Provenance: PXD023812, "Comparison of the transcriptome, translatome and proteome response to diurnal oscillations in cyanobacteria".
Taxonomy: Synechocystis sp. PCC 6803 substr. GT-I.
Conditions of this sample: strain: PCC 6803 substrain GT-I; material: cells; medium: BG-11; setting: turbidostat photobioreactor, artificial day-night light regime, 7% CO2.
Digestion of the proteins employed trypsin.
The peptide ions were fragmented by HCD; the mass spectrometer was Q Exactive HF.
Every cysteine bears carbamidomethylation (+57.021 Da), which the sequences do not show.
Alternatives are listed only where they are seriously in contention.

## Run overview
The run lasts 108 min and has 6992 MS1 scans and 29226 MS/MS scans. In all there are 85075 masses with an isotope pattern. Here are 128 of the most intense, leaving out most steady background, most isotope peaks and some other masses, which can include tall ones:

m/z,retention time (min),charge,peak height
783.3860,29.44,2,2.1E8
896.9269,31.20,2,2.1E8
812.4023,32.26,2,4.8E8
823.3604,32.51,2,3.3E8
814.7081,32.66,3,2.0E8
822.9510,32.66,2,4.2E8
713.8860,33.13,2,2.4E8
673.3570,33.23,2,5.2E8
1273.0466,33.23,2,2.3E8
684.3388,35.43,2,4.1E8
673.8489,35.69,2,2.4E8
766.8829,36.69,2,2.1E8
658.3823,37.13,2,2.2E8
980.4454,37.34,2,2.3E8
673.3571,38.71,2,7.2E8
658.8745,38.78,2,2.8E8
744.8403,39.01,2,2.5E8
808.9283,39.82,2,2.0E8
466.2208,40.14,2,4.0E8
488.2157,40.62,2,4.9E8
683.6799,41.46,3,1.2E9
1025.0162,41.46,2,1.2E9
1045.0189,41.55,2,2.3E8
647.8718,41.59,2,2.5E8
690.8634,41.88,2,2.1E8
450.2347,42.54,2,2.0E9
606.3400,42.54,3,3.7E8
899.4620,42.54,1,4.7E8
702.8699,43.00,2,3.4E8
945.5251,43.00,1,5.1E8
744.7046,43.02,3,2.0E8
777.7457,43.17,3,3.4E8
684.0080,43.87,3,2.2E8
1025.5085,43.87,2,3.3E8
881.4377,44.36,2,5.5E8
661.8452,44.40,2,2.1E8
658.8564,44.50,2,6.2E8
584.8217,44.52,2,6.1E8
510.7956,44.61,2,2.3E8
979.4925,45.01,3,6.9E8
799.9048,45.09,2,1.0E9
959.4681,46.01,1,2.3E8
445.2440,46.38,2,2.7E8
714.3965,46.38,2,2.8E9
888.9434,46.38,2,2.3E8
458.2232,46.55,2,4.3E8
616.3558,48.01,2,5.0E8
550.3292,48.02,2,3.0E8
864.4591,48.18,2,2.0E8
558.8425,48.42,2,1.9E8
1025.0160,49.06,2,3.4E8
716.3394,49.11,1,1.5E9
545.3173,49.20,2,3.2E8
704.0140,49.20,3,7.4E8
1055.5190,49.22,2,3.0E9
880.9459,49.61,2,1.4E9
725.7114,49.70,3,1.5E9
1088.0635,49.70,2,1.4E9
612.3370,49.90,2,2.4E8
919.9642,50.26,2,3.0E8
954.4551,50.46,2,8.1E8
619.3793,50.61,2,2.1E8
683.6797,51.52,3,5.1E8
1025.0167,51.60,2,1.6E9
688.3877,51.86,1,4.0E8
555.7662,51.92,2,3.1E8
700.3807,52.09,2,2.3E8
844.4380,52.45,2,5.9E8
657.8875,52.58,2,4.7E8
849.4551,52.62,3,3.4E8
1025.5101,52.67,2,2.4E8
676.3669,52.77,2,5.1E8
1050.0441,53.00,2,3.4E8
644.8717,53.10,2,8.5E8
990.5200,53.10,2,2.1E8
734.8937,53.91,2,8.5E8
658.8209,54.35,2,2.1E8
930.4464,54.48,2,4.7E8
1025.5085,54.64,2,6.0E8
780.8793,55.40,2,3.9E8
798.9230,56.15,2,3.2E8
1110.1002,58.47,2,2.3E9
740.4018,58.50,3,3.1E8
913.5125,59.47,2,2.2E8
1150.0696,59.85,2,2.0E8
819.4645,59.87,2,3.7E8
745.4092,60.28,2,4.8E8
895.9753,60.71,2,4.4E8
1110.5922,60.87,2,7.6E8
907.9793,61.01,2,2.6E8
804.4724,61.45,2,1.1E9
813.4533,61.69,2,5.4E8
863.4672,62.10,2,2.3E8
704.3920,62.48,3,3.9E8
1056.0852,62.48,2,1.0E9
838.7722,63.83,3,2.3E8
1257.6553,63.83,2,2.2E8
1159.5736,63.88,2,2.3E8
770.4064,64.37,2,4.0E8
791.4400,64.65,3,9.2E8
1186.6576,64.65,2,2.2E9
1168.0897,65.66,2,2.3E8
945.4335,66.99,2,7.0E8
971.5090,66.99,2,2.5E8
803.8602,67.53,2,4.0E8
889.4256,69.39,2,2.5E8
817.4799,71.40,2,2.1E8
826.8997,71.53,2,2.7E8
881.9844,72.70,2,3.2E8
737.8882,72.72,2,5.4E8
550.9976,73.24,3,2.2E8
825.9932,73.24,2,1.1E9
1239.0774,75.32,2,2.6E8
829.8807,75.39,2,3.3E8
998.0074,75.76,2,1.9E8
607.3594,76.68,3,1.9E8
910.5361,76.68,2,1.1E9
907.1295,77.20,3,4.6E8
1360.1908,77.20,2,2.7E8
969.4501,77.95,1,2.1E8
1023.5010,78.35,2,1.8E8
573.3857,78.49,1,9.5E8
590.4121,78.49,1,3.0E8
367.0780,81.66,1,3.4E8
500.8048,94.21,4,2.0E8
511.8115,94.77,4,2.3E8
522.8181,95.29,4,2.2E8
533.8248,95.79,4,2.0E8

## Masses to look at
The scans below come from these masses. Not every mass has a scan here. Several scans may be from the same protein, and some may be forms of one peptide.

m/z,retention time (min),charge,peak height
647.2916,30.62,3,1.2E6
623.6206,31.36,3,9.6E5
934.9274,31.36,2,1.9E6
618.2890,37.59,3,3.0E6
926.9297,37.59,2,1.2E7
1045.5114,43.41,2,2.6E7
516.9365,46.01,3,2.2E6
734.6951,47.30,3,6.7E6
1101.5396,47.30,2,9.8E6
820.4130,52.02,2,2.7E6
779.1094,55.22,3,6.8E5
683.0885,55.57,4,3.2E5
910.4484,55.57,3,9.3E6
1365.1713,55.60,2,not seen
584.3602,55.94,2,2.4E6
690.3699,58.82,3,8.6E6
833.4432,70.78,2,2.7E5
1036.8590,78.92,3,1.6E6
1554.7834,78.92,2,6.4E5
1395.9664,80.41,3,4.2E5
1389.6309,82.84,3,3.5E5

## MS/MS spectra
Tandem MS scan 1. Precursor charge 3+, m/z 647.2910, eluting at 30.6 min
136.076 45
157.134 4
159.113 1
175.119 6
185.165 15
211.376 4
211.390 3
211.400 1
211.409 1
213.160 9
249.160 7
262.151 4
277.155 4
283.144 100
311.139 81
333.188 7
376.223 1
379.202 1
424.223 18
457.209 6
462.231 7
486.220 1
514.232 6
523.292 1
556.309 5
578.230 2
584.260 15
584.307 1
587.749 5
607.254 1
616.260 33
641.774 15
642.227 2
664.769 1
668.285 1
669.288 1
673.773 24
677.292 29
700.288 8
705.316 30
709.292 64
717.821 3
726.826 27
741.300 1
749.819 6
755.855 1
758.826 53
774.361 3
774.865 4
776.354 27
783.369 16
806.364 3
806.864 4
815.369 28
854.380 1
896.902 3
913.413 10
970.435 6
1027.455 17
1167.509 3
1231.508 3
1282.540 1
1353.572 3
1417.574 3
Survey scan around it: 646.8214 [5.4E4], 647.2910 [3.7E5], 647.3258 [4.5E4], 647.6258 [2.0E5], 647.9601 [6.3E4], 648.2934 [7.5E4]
Best hit: FYIVADGM(ox)GGHAGGEEASR (prob. 99%)
Fragment annotation:
136.076 45 Y immonium
157.134 4 ?
159.113 1 ?
175.119 6 y1
185.165 15 IV-CO internal
211.376 4 ?
211.390 3 ?
211.400 1 ?
211.409 1 ?
213.160 9 IV internal
249.160 7 YI-CO internal
262.151 4 y2
277.155 4 YI internal
283.144 100 a2
311.139 81 b2
333.188 7 y3
376.223 1 YIV internal
379.202 1 ?
424.223 18 b3
457.209 6 y9^2
462.231 7 y4
486.220 1 ?
514.232 6 y11^2
523.292 1 b4
556.309 5 ?
578.230 2 ?
584.260 15 y13-CH4SO^2
584.307 1 ?
587.749 5 y12^2
607.254 1 y13-H2O^2
616.260 33 y13^2
641.774 15 y14-CH4SO^2
642.227 2 ?
664.769 1 y14-H2O^2
668.285 1 ?
669.288 1 ?
673.773 24 y14^2
677.292 29 y15-CH4SO^2
700.288 8 y15-H2O^2
705.316 30 y7
709.292 64 y15^2
717.821 3 ?
726.826 27 y16-CH4SO^2
741.300 1 ?
749.819 6 y16-H2O^2
755.855 1 ?
758.826 53 y16^2
774.361 3 ?
774.865 4 ?
776.354 27 y8
783.369 16 y17-CH4SO^2
806.364 3 y17-H2O^2
806.864 4 y17-H2O^2+i
815.369 28 y17^2
854.380 1 ?
896.902 3 y18^2
913.413 10 b8
970.435 6 b9
1027.455 17 b10
1167.509 3 y13-CH4SO
1231.508 3 y13
1282.540 1 y14-CH4SO
1353.572 3 y15-CH4SO
1417.574 3 y15

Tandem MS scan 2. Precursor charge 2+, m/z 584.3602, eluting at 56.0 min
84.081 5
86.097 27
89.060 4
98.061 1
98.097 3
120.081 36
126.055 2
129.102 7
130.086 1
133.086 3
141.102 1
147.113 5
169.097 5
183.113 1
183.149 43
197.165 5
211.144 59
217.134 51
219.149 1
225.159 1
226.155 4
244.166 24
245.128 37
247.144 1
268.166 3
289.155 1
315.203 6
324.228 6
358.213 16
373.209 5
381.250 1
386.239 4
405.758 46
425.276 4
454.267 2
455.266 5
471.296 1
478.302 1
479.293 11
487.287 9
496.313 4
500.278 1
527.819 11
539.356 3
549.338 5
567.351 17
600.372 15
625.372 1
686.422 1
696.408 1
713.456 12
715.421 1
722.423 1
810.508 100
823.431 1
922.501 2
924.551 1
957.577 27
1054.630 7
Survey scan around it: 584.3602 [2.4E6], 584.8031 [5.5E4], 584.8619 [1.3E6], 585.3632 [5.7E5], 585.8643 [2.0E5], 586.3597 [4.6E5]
Best hit: LPFPLLTAAPK (prob. 99%)
Fragment annotation:
84.081 5 K-NH3 immonium
86.097 27 L/I immonium
89.060 4 ?
98.061 1 ?
98.097 3 ?
120.081 36 F immonium
126.055 2 ?
129.102 7 y1-H2O
130.086 1 y1-NH3
133.086 3 ?
141.102 1 AP-CO internal
147.113 5 y1
169.097 5 AP internal
183.113 1 ?
183.149 43 a2
197.165 5 ?
211.144 59 b2
217.134 51 PF-CO internal
219.149 1 ?
225.159 1 ?
226.155 4 y2-H2O
244.166 24 y2
245.128 37 PF internal
247.144 1 ?
268.166 3 ?
289.155 1 ?
315.203 6 y3
324.228 6 PLL internal
358.213 16 b3
373.209 5 ?
381.250 1 ?
386.239 4 y4
405.758 46 y8^2
425.276 4 PLLT internal
454.267 2 ?
455.266 5 b4
471.296 1 FPLL internal
478.302 1 ?
479.293 11 y9^2
487.287 9 y5
496.313 4 PLLTA internal
500.278 1 ?
527.819 11 y10^2
539.356 3 ?
549.338 5 ?
567.351 17 PLLTAA internal
600.372 15 y6
625.372 1 ?
686.422 1 ?
696.408 1 ?
713.456 12 y7
715.421 1 ?
722.423 1 ?
810.508 100 y8
823.431 1 ?
922.501 2 ?
924.551 1 b9
957.577 27 y9
1054.630 7 y10

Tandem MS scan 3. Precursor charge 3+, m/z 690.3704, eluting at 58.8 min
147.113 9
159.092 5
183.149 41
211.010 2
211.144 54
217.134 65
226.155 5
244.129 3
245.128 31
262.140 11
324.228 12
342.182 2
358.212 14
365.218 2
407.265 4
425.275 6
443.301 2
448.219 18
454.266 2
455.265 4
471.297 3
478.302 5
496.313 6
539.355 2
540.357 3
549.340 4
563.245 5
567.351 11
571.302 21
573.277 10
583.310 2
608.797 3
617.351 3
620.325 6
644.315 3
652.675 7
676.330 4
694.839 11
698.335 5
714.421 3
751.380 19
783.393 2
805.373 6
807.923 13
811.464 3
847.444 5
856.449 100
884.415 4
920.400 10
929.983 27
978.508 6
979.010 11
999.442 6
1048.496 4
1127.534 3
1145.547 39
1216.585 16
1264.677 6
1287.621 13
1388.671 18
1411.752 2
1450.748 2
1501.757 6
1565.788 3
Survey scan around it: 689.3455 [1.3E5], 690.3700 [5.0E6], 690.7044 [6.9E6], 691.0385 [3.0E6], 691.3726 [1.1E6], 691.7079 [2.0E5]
Against scan 2, the neutral mass is about 901.38 Da heavier. The peaks in common include scan 2's b2, b3, b4 and y1. Shifted by that mass: scan 2's y2 to 1145.547 (y9 here), y3 to 1216.585 (y10 here), y4 to 1287.621 (y11 here), y5 to 1388.671 (y12 here), y6 to 1501.757 (y13 here).
Best hit: LPFPLLTAAPKDELDWDK (prob. 99%)
Fragment annotation:
147.113 9 y1
159.092 5 W immonium
183.149 41 a2
211.010 2 ?
211.144 54 b2
217.134 65 PF-CO internal
226.155 5 PK internal
244.129 3 y2-H2O
245.128 31 PF internal
262.140 11 y2
324.228 12 PLL internal
342.182 2 PFP internal
358.212 14 b3
365.218 2 ?
407.265 4 ?
425.275 6 PLLT internal
443.301 2 ?
448.219 18 y3
454.266 2 ?
455.265 4 b4
471.297 3 FPLL internal
478.302 5 ?
496.313 6 PLLTA internal
539.355 2 ?
540.357 3 ?
549.340 4 ?
563.245 5 y4
567.351 11 PLLTAA internal
571.302 21 y15^3
573.277 10 y9^2
583.310 2 PKDEL internal
608.797 3 y10^2
617.351 3 ?
620.325 6 y16^3
644.315 3 y11^2
652.675 7 y17^3
676.330 4 y5
694.839 11 y12^2
698.335 5 PKDELD internal
714.421 3 ?
751.380 19 y13^2
783.393 2 ?
805.373 6 y6
807.923 13 y14^2
811.464 3 ?
847.444 5 y15-H2O^2
856.449 100 y15^2
884.415 4 ?
920.400 10 y7
929.983 27 y16^2
978.508 6 y17^2
979.010 11 y17^2+i
999.442 6 ?
1048.496 4 y8
1127.534 3 y9-H2O
1145.547 39 y9
1216.585 16 y10
1264.677 6 ?
1287.621 13 y11
1388.671 18 y12
1411.752 2 ?
1450.748 2 ?
1501.757 6 y13
1565.788 3 ?

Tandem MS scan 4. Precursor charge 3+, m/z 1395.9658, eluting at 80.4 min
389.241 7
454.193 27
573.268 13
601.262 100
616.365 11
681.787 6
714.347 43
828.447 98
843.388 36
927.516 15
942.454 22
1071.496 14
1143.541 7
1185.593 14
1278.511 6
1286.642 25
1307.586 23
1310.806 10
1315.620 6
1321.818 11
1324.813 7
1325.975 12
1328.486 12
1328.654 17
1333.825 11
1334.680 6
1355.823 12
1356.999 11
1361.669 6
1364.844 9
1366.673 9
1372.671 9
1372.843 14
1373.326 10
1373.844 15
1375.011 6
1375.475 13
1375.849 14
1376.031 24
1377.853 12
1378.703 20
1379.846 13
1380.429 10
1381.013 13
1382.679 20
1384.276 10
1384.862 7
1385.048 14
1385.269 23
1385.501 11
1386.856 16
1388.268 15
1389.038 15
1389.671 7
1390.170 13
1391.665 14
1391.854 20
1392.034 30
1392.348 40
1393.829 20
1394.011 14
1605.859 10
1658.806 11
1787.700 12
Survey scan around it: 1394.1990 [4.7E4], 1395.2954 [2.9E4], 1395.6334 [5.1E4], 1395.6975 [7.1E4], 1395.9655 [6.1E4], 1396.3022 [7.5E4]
Best hit: Q(deam)DLNFIEVEALDAQPGDTFMMCSDGLTEEVPDNLIEK at M+1 (prob. 45%); or QDLN(deam)FIEVEALDAQPGDTFMMCSDGLTEEVPDNLIEK at M+1 (prob. 10%)
Fragment annotation, assuming the first:
389.241 7 y3
454.193 27 b4-H2O
573.268 13 ?
601.262 100 b5-H2O
616.365 11 y5
681.787 6 ?
714.347 43 b6-H2O
828.447 98 y7
843.388 36 b7-H2O
927.516 15 y8
942.454 22 b8-H2O
1071.496 14 b9-H2O
1143.541 7 ?
1185.593 14 y10
1278.511 6 ?
1286.642 25 y11
1307.586 23 ?
1310.806 10 ?
1315.620 6 ?
1321.818 11 ?
1324.813 7 ?
1325.975 12 ?
1328.486 12 ?
1328.654 17 ?
1333.825 11 ?
1334.680 6 ?
1355.823 12 ?
1356.999 11 ?
1361.669 6 ?
1364.844 9 ?
1366.673 9 ?
1372.671 9 ?
1372.843 14 ?
1373.326 10 ?
1373.844 15 ?
1375.011 6 ?
1375.475 13 ?
1375.849 14 ?
1376.031 24 ?
1377.853 12 ?
1378.703 20 ?
1379.846 13 ?
1380.429 10 ?
1381.013 13 ?
1382.679 20 y12-NH3
1384.276 10 ?
1384.862 7 ?
1385.048 14 ?
1385.269 23 ?
1385.501 11 ?
1386.856 16 ?
1388.268 15 ?
1389.038 15 ?
1389.671 7 ?
1390.170 13 ?
1391.665 14 ?
1391.854 20 ?
1392.034 30 ?
1392.348 40 ?
1393.829 20 ?
1394.011 14 ?
1605.859 10 ?
1658.806 11 y15
1787.700 12 ?

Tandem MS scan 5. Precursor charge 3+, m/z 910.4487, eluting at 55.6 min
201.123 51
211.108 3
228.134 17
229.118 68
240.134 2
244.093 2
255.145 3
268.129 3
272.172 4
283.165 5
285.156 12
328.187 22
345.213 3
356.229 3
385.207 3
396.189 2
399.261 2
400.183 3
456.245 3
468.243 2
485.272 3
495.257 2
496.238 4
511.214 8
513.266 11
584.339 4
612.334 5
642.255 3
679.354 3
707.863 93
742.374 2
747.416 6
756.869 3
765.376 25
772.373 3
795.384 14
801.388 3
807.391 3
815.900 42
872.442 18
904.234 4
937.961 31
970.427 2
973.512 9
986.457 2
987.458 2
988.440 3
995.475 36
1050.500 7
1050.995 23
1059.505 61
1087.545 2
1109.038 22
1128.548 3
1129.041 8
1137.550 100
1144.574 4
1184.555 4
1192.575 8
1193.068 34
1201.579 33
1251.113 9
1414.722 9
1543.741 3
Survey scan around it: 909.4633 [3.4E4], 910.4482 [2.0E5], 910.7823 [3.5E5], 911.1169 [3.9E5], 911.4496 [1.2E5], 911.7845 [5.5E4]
Best hit: DLVQGVQDMITN(deam)GGRGNPEFTNLPR (prob. 99%)
Fragment annotation:
201.123 51 a2
211.108 3 b2-H2O
228.134 17 VQ internal
229.118 68 b2
240.134 2 ?
244.093 2 QD internal
255.145 3 y2-NH3
268.129 3 ?
272.172 4 y2
283.165 5 ?
285.156 12 VQG internal
328.187 22 b3
345.213 3 ?
356.229 3 ?
385.207 3 ?
396.189 2 ?
399.261 2 ?
400.183 3 GVQD internal
456.245 3 b4
468.243 2 ?
485.272 3 a5
495.257 2 b5-H2O
496.238 4 b5-NH3
511.214 8 ?
513.266 11 b5
584.339 4 a6
612.334 5 b6
642.255 3 ?
679.354 3 y12^2
707.863 93 y13^2
742.374 2 ?
747.416 6 y6
756.869 3 y14-NH3^2
765.376 25 y14^2
772.373 3 ?
795.384 14 ?
801.388 3 y22^3
807.391 3 y15-NH3^2
815.900 42 y15^2
872.442 18 y16^2
904.234 4 ?
937.961 31 y17^2
970.427 2 ?
973.512 9 y8
986.457 2 b9
987.458 2 b9+i
988.440 3 ?
995.475 36 y18^2
1050.500 7 y19-H2O^2
1050.995 23 y19-NH3^2
1059.505 61 y19^2
1087.545 2 y9
1109.038 22 y20^2
1128.548 3 y21-H2O^2
1129.041 8 y21-NH3^2
1137.550 100 y21^2
1144.574 4 y10
1184.555 4 ?
1192.575 8 y22-H2O^2
1193.068 34 y22-NH3^2
1201.579 33 y22^2
1251.113 9 y23^2
1414.722 9 y13
1543.741 3 ?

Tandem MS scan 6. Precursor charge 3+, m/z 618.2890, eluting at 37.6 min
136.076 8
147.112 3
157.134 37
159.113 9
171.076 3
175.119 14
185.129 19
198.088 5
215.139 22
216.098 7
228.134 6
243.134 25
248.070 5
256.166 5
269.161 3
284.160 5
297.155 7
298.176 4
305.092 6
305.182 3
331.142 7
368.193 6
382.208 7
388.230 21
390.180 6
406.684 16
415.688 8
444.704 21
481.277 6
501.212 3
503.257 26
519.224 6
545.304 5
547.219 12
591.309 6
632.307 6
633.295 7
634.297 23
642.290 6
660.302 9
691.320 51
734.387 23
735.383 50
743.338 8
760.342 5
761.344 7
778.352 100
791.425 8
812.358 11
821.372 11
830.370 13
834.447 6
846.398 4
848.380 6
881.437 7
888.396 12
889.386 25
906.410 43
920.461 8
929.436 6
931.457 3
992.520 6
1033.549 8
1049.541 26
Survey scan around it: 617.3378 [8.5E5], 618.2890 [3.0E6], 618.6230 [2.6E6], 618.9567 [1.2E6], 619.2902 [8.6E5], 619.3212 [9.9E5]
Best hit: LESCGLTSVQSGMDNVR (prob. 99%)
Fragment annotation:
136.076 8 ?
147.112 3 ?
157.134 37 ?
159.113 9 ?
171.076 3 ?
175.119 14 y1
185.129 19 ?
198.088 5 QS-H2O internal
215.139 22 a2
216.098 7 QS internal
228.134 6 VQ internal
243.134 25 b2
248.070 5 SC internal
256.166 5 ?
269.161 3 ?
284.160 5 ?
297.155 7 ?
298.176 4 ?
305.092 6 SCG internal
305.182 3 ?
331.142 7 CGL internal
368.193 6 ?
382.208 7 ?
388.230 21 y3
390.180 6 ?
406.684 16 ?
415.688 8 ?
444.704 21 y8-H2O^2
481.277 6 ?
501.212 3 ?
503.257 26 y4
519.224 6 a5
545.304 5 ?
547.219 12 b5
591.309 6 ?
632.307 6 a6
633.295 7 ?
634.297 23 y5
642.290 6 b6-H2O
660.302 9 b6
691.320 51 y6
734.387 23 ?
735.383 50 ?
743.338 8 b7-H2O
760.342 5 y7-H2O
761.344 7 b7
778.352 100 y7
791.425 8 ?
812.358 11 ?
821.372 11 ?
830.370 13 b8-H2O
834.447 6 ?
846.398 4 ?
848.380 6 b8
881.437 7 ?
888.396 12 y8-H2O
889.386 25 y8-NH3
906.410 43 y8
920.461 8 ?
929.436 6 b9-H2O
931.457 3 ?
992.520 6 ?
1033.549 8 ?
1049.541 26 ?

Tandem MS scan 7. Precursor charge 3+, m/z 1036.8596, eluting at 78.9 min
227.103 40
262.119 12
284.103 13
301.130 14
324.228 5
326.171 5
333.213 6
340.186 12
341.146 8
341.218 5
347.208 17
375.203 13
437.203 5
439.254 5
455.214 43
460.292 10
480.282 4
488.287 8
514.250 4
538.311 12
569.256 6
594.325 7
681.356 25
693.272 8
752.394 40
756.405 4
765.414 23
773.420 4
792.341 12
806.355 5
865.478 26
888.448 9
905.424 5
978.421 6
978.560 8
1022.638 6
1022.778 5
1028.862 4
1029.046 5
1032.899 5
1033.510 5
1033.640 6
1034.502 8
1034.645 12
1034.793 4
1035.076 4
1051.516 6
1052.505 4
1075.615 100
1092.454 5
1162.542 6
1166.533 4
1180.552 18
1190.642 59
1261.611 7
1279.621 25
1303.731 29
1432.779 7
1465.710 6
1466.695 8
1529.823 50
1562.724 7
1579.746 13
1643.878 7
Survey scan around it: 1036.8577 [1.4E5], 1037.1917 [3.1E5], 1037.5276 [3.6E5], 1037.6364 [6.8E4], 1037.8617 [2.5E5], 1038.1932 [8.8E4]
Best hit: FGGILN(deam)GLDYEVWNPEIDPLLASNFSVK (prob. 95%)
Fragment annotation:
227.103 40 PE internal
262.119 12 b3
284.103 13 ?
301.130 14 WN internal
324.228 5 PLL internal
326.171 5 IDP internal
333.213 6 y3
340.186 12 PEI internal
341.146 8 NPE internal
341.218 5 GGIL internal
347.208 17 a4
375.203 13 b4
437.203 5 ?
439.254 5 IDPL internal
455.214 43 PEID internal
460.292 10 a5
480.282 4 y4
488.287 8 b5
514.250 4 ?
538.311 12 y10^2
569.256 6 ?
594.325 7 y5
681.356 25 y6
693.272 8 ?
752.394 40 y7
756.405 4 ?
765.414 23 y14^2
773.420 4 b8
792.341 12 ?
806.355 5 ?
865.478 26 y8
888.448 9 b9
905.424 5 ?
978.421 6 ?
978.560 8 y9
1022.638 6 ?
1022.778 5 ?
1028.862 4 ?
1029.046 5 ?
1032.899 5 ?
1033.510 5 ?
1033.640 6 ?
1034.502 8 ?
1034.645 12 ?
1034.793 4 ?
1035.076 4 ?
1051.516 6 b10
1052.505 4 ?
1075.615 100 y10
1092.454 5 ?
1162.542 6 b11-H2O
1166.533 4 ?
1180.552 18 b11
1190.642 59 y11
1261.611 7 b12-H2O
1279.621 25 b12
1303.731 29 y12
1432.779 7 y13
1465.710 6 b13
1466.695 8 ?
1529.823 50 y14
1562.724 7 b14-NH3
1579.746 13 b14
1643.878 7 y15

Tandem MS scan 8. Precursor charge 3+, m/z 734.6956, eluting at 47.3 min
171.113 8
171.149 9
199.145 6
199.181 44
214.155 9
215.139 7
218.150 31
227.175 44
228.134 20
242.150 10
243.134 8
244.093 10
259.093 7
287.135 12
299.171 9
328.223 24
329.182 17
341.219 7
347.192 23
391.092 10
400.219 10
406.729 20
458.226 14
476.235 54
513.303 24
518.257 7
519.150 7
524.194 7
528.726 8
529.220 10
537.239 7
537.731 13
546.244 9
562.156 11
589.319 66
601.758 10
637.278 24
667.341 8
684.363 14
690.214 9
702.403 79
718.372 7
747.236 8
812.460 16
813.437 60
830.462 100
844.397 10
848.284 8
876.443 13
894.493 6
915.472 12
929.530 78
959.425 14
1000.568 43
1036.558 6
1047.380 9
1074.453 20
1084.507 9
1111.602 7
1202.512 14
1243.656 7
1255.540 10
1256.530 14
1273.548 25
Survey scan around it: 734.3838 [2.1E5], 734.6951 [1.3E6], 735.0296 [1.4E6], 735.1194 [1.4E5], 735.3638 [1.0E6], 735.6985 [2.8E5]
Best hit: ILTGQGNCDDQAVQLIEEAK (prob. 99%)
Fragment annotation:
171.113 8 AV internal
171.149 9 ?
199.145 6 ?
199.181 44 a2
214.155 9 QL-CO internal
215.139 7 LT internal
218.150 31 y2
227.175 44 b2
228.134 20 VQ internal
242.150 10 QL internal
243.134 8 IE internal
244.093 10 DQ internal
259.093 7 EE internal
287.135 12 TGQ internal
299.171 9 QAV internal
328.223 24 b3
329.182 17 y3-H2O
341.219 7 VQL internal
347.192 23 y3
391.092 10 CDD internal
400.219 10 LTGQ internal
406.729 20 y7-H2O^2
458.226 14 y4-H2O
476.235 54 y4
513.303 24 b5
518.257 7 ?
519.150 7 CDDQ internal
524.194 7 ?
528.726 8 ?
529.220 10 ?
537.239 7 ?
537.731 13 ?
546.244 9 ?
562.156 11 ?
589.319 66 y5
601.758 10 ?
637.278 24 ?
667.341 8 b7-NH3
684.363 14 b7
690.214 9 ?
702.403 79 y6
718.372 7 ?
747.236 8 ?
812.460 16 ?
813.437 60 y7-NH3
830.462 100 y7
844.397 10 b8
848.284 8 ?
876.443 13 ?
894.493 6 ?
915.472 12 ?
929.530 78 y8
959.425 14 b9
1000.568 43 y9
1036.558 6 ?
1047.380 9 ?
1074.453 20 b10
1084.507 9 ?
1111.602 7 y10-NH3
1202.512 14 b11
1243.656 7 y11
1255.540 10 b12-H2O
1256.530 14 b12-NH3
1273.548 25 b12

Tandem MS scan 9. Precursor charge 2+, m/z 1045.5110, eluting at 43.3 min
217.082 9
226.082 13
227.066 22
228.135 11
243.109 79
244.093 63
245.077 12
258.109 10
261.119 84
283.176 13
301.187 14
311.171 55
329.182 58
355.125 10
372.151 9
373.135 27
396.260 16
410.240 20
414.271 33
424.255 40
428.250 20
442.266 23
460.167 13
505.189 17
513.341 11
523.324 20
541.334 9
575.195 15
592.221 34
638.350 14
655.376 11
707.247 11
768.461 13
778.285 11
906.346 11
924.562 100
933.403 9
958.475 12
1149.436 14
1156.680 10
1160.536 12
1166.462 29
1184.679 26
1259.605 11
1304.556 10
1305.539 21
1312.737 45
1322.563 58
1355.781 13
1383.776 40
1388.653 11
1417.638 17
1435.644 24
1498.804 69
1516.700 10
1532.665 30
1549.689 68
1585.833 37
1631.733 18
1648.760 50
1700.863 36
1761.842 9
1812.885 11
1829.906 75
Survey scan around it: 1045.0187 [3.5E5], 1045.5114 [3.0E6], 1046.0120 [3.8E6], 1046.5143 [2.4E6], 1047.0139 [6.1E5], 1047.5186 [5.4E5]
Best hit: no reliable match

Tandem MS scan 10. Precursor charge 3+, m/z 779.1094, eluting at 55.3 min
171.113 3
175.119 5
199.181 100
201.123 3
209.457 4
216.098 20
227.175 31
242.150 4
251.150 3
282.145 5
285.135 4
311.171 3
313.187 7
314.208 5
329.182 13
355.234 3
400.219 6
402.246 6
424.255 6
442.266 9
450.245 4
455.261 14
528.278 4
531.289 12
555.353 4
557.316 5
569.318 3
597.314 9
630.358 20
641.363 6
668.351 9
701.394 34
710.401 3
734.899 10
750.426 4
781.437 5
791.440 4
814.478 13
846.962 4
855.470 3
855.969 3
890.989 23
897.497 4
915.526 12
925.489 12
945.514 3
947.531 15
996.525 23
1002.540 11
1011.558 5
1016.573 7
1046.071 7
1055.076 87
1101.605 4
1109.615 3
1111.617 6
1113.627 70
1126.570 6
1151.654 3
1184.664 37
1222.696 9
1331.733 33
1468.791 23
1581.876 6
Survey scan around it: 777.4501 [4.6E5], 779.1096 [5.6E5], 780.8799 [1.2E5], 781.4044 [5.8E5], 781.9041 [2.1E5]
Best hit: LISQIAQLHFAPTTLAVENLR (prob. 99%)
Fragment annotation:
171.113 3 AV internal
175.119 5 y1
199.181 100 a2
201.123 3 IS internal
209.457 4 ?
216.098 20 SQ internal
227.175 31 b2
242.150 4 QI internal
251.150 3 LH internal
282.145 5 ?
285.135 4 HF internal
311.171 3 ISQ-H2O internal
313.187 7 QIA internal
314.208 5 b3
329.182 13 ISQ internal
355.234 3 ?
400.219 6 SQIA internal
402.246 6 y3
424.255 6 b4-H2O
442.266 9 b4
450.245 4 AQLH internal
455.261 14 ?
528.278 4 ?
531.289 12 y4
555.353 4 b5
557.316 5 y10^2
569.318 3 ?
597.314 9 ?
630.358 20 y5
641.363 6 ?
668.351 9 ?
701.394 34 y6
710.401 3 ?
734.899 10 y13^2
750.426 4 ?
781.437 5 ?
791.440 4 y14^2
814.478 13 y7
846.962 4 y15-NH3^2
855.470 3 y15^2
855.969 3 y15^2+i
890.989 23 y16^2
897.497 4 ?
915.526 12 y8
925.489 12 ?
945.514 3 ?
947.531 15 y17^2
996.525 23 ?
1002.540 11 ?
1011.558 5 y18^2
1016.573 7 y9
1046.071 7 y19-H2O^2
1055.076 87 y19^2
1101.605 4 ?
1109.615 3 ?
1111.617 6 y20^2
1113.627 70 y10
1126.570 6 ?
1151.654 3 b10
1184.664 37 y11
1222.696 9 b11
1331.733 33 y12
1468.791 23 y13
1581.876 6 y14

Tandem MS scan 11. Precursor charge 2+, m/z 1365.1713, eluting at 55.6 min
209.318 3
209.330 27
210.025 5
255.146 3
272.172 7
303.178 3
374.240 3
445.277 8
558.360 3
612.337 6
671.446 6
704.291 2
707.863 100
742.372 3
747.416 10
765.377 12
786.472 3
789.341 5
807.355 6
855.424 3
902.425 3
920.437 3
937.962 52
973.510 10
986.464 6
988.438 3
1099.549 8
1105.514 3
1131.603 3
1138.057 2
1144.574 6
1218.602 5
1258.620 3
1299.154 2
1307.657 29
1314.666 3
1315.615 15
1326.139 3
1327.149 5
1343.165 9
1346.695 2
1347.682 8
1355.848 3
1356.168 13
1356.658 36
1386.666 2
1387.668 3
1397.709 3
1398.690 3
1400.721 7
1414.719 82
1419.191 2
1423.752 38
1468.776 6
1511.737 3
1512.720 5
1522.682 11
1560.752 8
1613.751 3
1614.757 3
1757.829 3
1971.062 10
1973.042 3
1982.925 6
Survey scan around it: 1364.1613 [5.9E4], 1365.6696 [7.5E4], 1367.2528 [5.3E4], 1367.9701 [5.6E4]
The same neutral mass as scan 5, in a different charge state and at about the same time. Shared peaks include that scan's y2, y6, y8, y10, y13, y13^2, y14^2 and y17^2.
Best hit: DLVQGVQDMITN(deam)GGRGNPEFTNLPR (prob. 90%)
Fragment annotation:
209.318 3 ?
209.330 27 ?
210.025 5 ?
255.146 3 y2-NH3
272.172 7 y2
303.178 3 ?
374.240 3 ?
445.277 8 ?
558.360 3 ?
612.337 6 b6
671.446 6 ?
704.291 2 ?
707.863 100 y13^2
742.372 3 ?
747.416 10 y6
765.377 12 y14^2
786.472 3 ?
789.341 5 ?
807.355 6 ?
855.424 3 b8
902.425 3 ?
920.437 3 ?
937.962 52 y17^2
973.510 10 y8
986.464 6 b9
988.438 3 ?
1099.549 8 b10
1105.514 3 ?
1131.603 3 ?
1138.057 2 ?
1144.574 6 y10
1218.602 5 ?
1258.620 3 ?
1299.154 2 y24-NH3^2
1307.657 29 y24^2
1314.666 3 ?
1315.615 15 b12
1326.139 3 ?
1327.149 5 ?
1343.165 9 ?
1346.695 2 ?
1347.682 8 ?
1355.848 3 ?
1356.168 13 parent-H2O^2
1356.658 36 parent-NH3^2
1386.666 2 ?
1387.668 3 ?
1397.709 3 ?
1398.690 3 ?
1400.721 7 ?
1414.719 82 y13
1419.191 2 ?
1423.752 38 ?
1468.776 6 ?
1511.737 3 y14-H2O
1512.720 5 y14-NH3
1522.682 11 ?
1560.752 8 ?
1613.751 3 ?
1614.757 3 ?
1757.829 3 ?
1971.062 10 ?
1973.042 3 ?
1982.925 6 b19

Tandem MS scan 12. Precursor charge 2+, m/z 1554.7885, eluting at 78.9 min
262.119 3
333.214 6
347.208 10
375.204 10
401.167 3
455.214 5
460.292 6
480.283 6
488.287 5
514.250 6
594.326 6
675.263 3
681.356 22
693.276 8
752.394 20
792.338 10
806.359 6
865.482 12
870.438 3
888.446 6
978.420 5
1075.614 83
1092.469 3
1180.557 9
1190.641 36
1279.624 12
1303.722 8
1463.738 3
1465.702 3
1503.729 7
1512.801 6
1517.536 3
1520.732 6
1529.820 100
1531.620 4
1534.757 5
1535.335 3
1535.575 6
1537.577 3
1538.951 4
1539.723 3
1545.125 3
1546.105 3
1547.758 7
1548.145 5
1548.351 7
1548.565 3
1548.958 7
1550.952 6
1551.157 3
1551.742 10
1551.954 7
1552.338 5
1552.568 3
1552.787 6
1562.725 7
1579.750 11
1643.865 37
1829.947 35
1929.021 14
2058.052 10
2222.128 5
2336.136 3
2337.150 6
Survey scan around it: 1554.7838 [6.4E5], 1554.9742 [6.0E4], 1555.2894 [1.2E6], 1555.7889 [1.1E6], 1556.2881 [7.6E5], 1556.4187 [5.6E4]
The same neutral mass as scan 7, at another charge and at about the same time. Shared peaks include scan 7's y6, y7, y8, y10, y11, y12, y14 and y15.
Best hit: FGGILN(deam)GLDYEVWNPEIDPLLASNFSVK (prob. 95%)
Fragment annotation:
262.119 3 b3
333.214 6 y3
347.208 10 a4
375.204 10 b4
401.167 3 N(deam)GLD internal
455.214 5 PEID internal
460.292 6 a5
480.283 6 y4
488.287 5 b5
514.250 6 ?
594.326 6 y5
675.263 3 ?
681.356 22 y6
693.276 8 ?
752.394 20 y7
792.338 10 ?
806.359 6 ?
865.482 12 y8
870.438 3 b9-H2O
888.446 6 b9
978.420 5 ?
1075.614 83 y10
1092.469 3 ?
1180.557 9 b11
1190.641 36 y11
1279.624 12 b12
1303.722 8 y12
1463.738 3 ?
1465.702 3 b13
1503.729 7 ?
1512.801 6 y14-NH3
1517.536 3 ?
1520.732 6 ?
1529.820 100 y14
1531.620 4 ?
1534.757 5 ?
1535.335 3 ?
1535.575 6 ?
1537.577 3 ?
1538.951 4 ?
1539.723 3 ?
1545.125 3 ?
1546.105 3 ?
1547.758 7 ?
1548.145 5 ?
1548.351 7 ?
1548.565 3 ?
1548.958 7 ?
1550.952 6 ?
1551.157 3 ?
1551.742 10 a14
1551.954 7 ?
1552.338 5 ?
1552.568 3 ?
1552.787 6 ?
1562.725 7 b14-NH3
1579.750 11 b14
1643.865 37 y15
1829.947 35 y16
1929.021 14 y17
2058.052 10 y18
2222.128 5 ?
2336.136 3 y20
2337.150 6 y20+i

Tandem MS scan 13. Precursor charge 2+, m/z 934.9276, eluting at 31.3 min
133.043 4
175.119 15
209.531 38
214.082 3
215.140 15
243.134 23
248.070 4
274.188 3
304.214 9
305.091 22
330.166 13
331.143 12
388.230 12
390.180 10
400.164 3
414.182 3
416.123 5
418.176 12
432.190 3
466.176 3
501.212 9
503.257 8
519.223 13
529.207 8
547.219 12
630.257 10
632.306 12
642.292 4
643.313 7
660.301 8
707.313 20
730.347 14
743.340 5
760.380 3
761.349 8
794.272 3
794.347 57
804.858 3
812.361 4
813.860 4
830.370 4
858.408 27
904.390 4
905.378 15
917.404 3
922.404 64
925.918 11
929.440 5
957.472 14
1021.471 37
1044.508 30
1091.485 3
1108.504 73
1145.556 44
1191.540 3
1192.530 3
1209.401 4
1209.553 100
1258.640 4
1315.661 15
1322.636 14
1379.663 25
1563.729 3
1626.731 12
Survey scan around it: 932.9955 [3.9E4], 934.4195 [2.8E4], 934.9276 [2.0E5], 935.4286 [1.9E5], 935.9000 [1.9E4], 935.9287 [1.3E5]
Against scan 6, this peptide measures about 16.00 Da heavier. The peaks in common include scan 6's b2, b5, b6, b7, y1, y3 and y4. Shifted by that mass: that scan's y6 to 707.313, y7 to 794.347, y8 to 922.404.
Best hit: LESCGLTSVQSGM(ox)DNVR (prob. 99%)
Fragment annotation:
133.043 4 C(cam) immonium
175.119 15 y1
209.531 38 ?
214.082 3 ?
215.140 15 a2
243.134 23 b2
248.070 4 SC internal
274.188 3 y2
304.214 9 ?
305.091 22 SCG internal
330.166 13 b3
331.143 12 CGL internal
388.230 12 y3
390.180 10 ?
400.164 3 ?
414.182 3 ?
416.123 5 ?
418.176 12 SCGL internal
432.190 3 CGLT internal
466.176 3 ?
501.212 9 ?
503.257 8 y4
519.223 13 a5
529.207 8 b5-H2O
547.219 12 b5
630.257 10 ?
632.306 12 a6
642.292 4 b6-H2O
643.313 7 y6-CH4SO
660.301 8 b6
707.313 20 y6
730.347 14 y7-CH4SO
743.340 5 b7-H2O
760.380 3 ?
761.349 8 b7
794.272 3 ?
794.347 57 y7
804.858 3 y15-H2O^2
812.361 4 ?
813.860 4 y15^2
830.370 4 b8-H2O
858.408 27 y8-CH4SO
904.390 4 y8-H2O
905.378 15 y8-NH3
917.404 3 ?
922.404 64 y8
925.918 11 parent-H2O^2
929.440 5 b9-H2O
957.472 14 y9-CH4SO
1021.471 37 y9
1044.508 30 y10-CH4SO
1091.485 3 y10-NH3
1108.504 73 y10
1145.556 44 y11-CH4SO
1191.540 3 y11-H2O
1192.530 3 y11-NH3
1209.401 4 ?
1209.553 100 y11
1258.640 4 y12-CH4SO
1315.661 15 y13-CH4SO
1322.636 14 y12
1379.663 25 y13
1563.729 3 ?
1626.731 12 y15

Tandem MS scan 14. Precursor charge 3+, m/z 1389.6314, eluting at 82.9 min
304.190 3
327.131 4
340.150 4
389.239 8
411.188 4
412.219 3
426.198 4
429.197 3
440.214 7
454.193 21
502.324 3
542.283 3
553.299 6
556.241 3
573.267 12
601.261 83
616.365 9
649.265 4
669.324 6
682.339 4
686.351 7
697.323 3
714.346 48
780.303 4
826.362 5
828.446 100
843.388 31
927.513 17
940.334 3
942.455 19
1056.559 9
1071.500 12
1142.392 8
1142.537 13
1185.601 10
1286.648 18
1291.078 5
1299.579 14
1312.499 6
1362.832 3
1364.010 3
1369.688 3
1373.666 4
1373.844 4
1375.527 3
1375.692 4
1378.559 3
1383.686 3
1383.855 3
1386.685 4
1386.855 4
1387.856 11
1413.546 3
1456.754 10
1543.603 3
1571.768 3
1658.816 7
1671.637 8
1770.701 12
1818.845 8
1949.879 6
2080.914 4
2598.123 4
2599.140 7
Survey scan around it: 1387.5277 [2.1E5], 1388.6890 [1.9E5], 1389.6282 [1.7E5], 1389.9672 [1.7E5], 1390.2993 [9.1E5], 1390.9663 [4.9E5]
Best hit: (pyro)-QDLNFIEVEALDAQPGDTFMMCSDGLTEEVPDNLIEK (prob. 99%)
Fragment annotation:
304.190 3 ?
327.131 4 PDN internal
340.150 4 b3
389.239 8 y3
411.188 4 ?
412.219 3 ?
426.198 4 a4
429.197 3 EVEA internal
440.214 7 PDNL internal
454.193 21 b4
502.324 3 y4
542.283 3 ?
553.299 6 PDNLI internal
556.241 3 ?
573.267 12 a5
601.261 83 b5
616.365 9 y5
649.265 4 PGDTFM internal
669.324 6 ?
682.339 4 PDNLIE internal
686.351 7 a6
697.323 3 b6-NH3
714.346 48 b6
780.303 4 ?
826.362 5 b7-NH3
828.446 100 y7
843.388 31 b7
927.513 17 y8
940.334 3 ?
942.455 19 b8
1056.559 9 y9
1071.500 12 b9
1142.392 8 ?
1142.537 13 b10
1185.601 10 y10
1286.648 18 y11
1291.078 5 ?
1299.579 14 y23^2
1312.499 6 ?
1362.832 3 ?
1364.010 3 ?
1369.688 3 ?
1373.666 4 ?
1373.844 4 ?
1375.527 3 ?
1375.692 4 ?
1378.559 3 ?
1383.686 3 ?
1383.855 3 ?
1386.685 4 ?
1386.855 4 ?
1387.856 11 ?
1413.546 3 ?
1456.754 10 y13
1543.603 3 ?
1571.768 3 y14
1658.816 7 y15
1671.637 8 ?
1770.701 12 ?
1818.845 8 y16
1949.879 6 y17
2080.914 4 y18
2598.123 4 y23
2599.140 7 y23+i

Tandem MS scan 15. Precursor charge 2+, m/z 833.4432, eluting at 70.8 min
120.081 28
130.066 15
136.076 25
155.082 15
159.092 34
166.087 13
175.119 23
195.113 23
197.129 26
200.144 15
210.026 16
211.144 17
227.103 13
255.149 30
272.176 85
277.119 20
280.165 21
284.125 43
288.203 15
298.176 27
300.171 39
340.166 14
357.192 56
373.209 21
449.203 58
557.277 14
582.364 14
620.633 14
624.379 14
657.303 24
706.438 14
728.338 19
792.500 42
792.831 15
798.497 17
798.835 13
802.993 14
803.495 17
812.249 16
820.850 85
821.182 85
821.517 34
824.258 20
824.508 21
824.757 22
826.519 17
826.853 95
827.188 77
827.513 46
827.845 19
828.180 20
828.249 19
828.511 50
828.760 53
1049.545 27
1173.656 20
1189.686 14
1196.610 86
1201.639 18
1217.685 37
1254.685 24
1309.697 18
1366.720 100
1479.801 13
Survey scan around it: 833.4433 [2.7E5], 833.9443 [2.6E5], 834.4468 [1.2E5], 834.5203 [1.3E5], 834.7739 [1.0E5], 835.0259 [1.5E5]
Best hit: WLGIFFRPVTPGEF (prob. 99%)
Fragment annotation:
120.081 28 F immonium
130.066 15 ?
136.076 25 ?
155.082 15 ?
159.092 34 W immonium
166.087 13 y1
175.119 23 ?
195.113 23 ?
197.129 26 ?
200.144 15 ?
210.026 16 ?
211.144 17 ?
227.103 13 ?
255.149 30 ?
272.176 85 a2
277.119 20 y2-H2O
280.165 21 PVT-H2O internal
284.125 43 PGE internal
288.203 15 ?
298.176 27 PVT internal
300.171 39 b2
340.166 14 ?
357.192 56 b3
373.209 21 ?
449.203 58 y4
557.277 14 ?
582.364 14 ?
620.633 14 ?
624.379 14 ?
657.303 24 ?
706.438 14 ?
728.338 19 ?
792.500 42 ?
792.831 15 ?
798.497 17 ?
798.835 13 ?
802.993 14 ?
803.495 17 ?
812.249 16 ?
820.850 85 ?
821.182 85 ?
821.517 34 ?
824.258 20 ?
824.508 21 ?
824.757 22 ?
826.519 17 ?
826.853 95 ?
827.188 77 ?
827.513 46 ?
827.845 19 ?
828.180 20 ?
828.249 19 ?
828.511 50 ?
828.760 53 ?
1049.545 27 y9
1173.656 20 ?
1189.686 14 a10
1196.610 86 y10
1201.639 18 ?
1217.685 37 b10
1254.685 24 ?
1309.697 18 y11
1366.720 100 y12
1479.801 13 y13

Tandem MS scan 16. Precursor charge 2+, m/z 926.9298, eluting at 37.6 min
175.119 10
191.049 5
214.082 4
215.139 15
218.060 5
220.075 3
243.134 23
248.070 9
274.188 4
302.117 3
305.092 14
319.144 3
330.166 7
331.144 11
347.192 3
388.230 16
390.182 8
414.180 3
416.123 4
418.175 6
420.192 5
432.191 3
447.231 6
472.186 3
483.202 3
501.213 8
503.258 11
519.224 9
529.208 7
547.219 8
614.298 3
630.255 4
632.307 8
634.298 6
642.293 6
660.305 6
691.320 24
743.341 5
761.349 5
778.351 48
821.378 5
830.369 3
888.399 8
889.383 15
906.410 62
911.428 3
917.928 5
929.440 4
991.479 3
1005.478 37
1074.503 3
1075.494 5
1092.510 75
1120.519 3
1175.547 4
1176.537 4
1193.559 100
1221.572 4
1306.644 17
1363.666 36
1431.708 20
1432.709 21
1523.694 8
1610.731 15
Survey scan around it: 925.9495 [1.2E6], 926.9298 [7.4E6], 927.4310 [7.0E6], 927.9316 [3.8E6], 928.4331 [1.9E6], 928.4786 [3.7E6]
Same neutral mass as scan 6, in a different charge state and at about the same time. Shared peaks include that scan's b7, y1, y3, y4, y5, y6, y7 and y8.
Best hit: LESCGLTSVQSGMDNVR (prob. 99%)
Fragment annotation:
175.119 10 y1
191.049 5 ?
214.082 4 ?
215.139 15 a2
218.060 5 CG internal
220.075 3 SC-CO internal
243.134 23 b2
248.070 9 SC internal
274.188 4 y2
302.117 3 ?
305.092 14 SCG internal
319.144 3 ?
330.166 7 b3
331.144 11 CGL internal
347.192 3 ?
388.230 16 y3
390.182 8 ?
414.180 3 ?
416.123 4 ?
418.175 6 SCGL internal
420.192 5 ?
432.191 3 CGLT internal
447.231 6 ?
472.186 3 b4-H2O
483.202 3 ?
501.213 8 ?
503.258 11 y4
519.224 9 a5
529.208 7 b5-H2O
547.219 8 b5
614.298 3 ?
630.255 4 ?
632.307 8 a6
634.298 6 y5
642.293 6 b6-H2O
660.305 6 b6
691.320 24 y6
743.341 5 b7-H2O
761.349 5 b7
778.351 48 y7
821.378 5 ?
830.369 3 b8-H2O
888.399 8 y8-H2O
889.383 15 y8-NH3
906.410 62 y8
911.428 3 ?
917.928 5 parent-H2O^2
929.440 4 b9-H2O
991.479 3 ?
1005.478 37 y9
1074.503 3 y10-H2O
1075.494 5 ?
1092.510 75 y10
1120.519 3 ?
1175.547 4 y11-H2O
1176.537 4 y11-NH3
1193.559 100 y11
1221.572 4 ?
1306.644 17 y12
1363.666 36 y13
1431.708 20 ?
1432.709 21 ?
1523.694 8 y14
1610.731 15 y15

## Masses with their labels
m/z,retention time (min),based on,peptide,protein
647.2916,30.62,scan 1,FYIVADGM(ox)GGHAGGEEASR,Sll1771 protein (P73626)
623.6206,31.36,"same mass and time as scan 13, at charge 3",LESCGLTSVQSGM(ox)DNVR,nirA
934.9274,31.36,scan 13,LESCGLTSVQSGM(ox)DNVR,nirA
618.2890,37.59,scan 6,LESCGLTSVQSGMDNVR,nirA
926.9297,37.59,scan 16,LESCGLTSVQSGMDNVR,nirA
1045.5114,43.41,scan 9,unlabelled,-
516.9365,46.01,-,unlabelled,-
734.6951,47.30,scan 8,ILTGQGNCDDQAVQLIEEAK,Sll1771 protein (P73626)
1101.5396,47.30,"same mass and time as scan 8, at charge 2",ILTGQGNCDDQAVQLIEEAK,Sll1771 protein (P73626)
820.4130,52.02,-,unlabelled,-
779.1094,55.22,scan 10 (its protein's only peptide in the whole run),LISQIAQLHFAPTTLAVENLR,UDP-N-acetylglucosamine 2-epimerase (non-hydrolyzing) (Q55867) (rests on one peptide)
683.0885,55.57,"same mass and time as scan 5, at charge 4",DLVQGVQDMITN(deam)GGRGNPEFTNLPR,nirA
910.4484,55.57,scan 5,DLVQGVQDMITN(deam)GGRGNPEFTNLPR,nirA
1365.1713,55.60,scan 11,DLVQGVQDMITN(deam)GGRGNPEFTNLPR,nirA
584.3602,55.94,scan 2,LPFPLLTAAPK,nirA
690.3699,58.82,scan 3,LPFPLLTAAPKDELDWDK,nirA
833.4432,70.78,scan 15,WLGIFFRPVTPGEF,nirA
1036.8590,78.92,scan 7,FGGILN(deam)GLDYEVWNPEIDPLLASNFSVK,glgA2
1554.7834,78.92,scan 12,FGGILN(deam)GLDYEVWNPEIDPLLASNFSVK,glgA2
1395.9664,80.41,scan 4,Q(deam)DLNFIEVEALDAQPGDTFMMCSDGLTEEVPDNLIEK at M+1 (only a guess),"Sll1771 protein (P73626), if the peptide is right"
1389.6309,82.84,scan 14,(pyro)-QDLNFIEVEALDAQPGDTFMMCSDGLTEEVPDNLIEK,Sll1771 protein (P73626)

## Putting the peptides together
- Scans 1, 8 and 14: 3 peptides of Sll1771 protein (sll1771, P73626). These scans cover residues 38-56 and 176-232 of its 254 residues. Scan 4 may belong here too.
- Scans 2, 3, 5, 6, 11, 13, 15 and 16: 5 peptides of Ferredoxin--nitrite reductase (nirA, Q55366). These scans cover residues 43-56, 113-129, 149-173 and 281-298 of its 502 residues.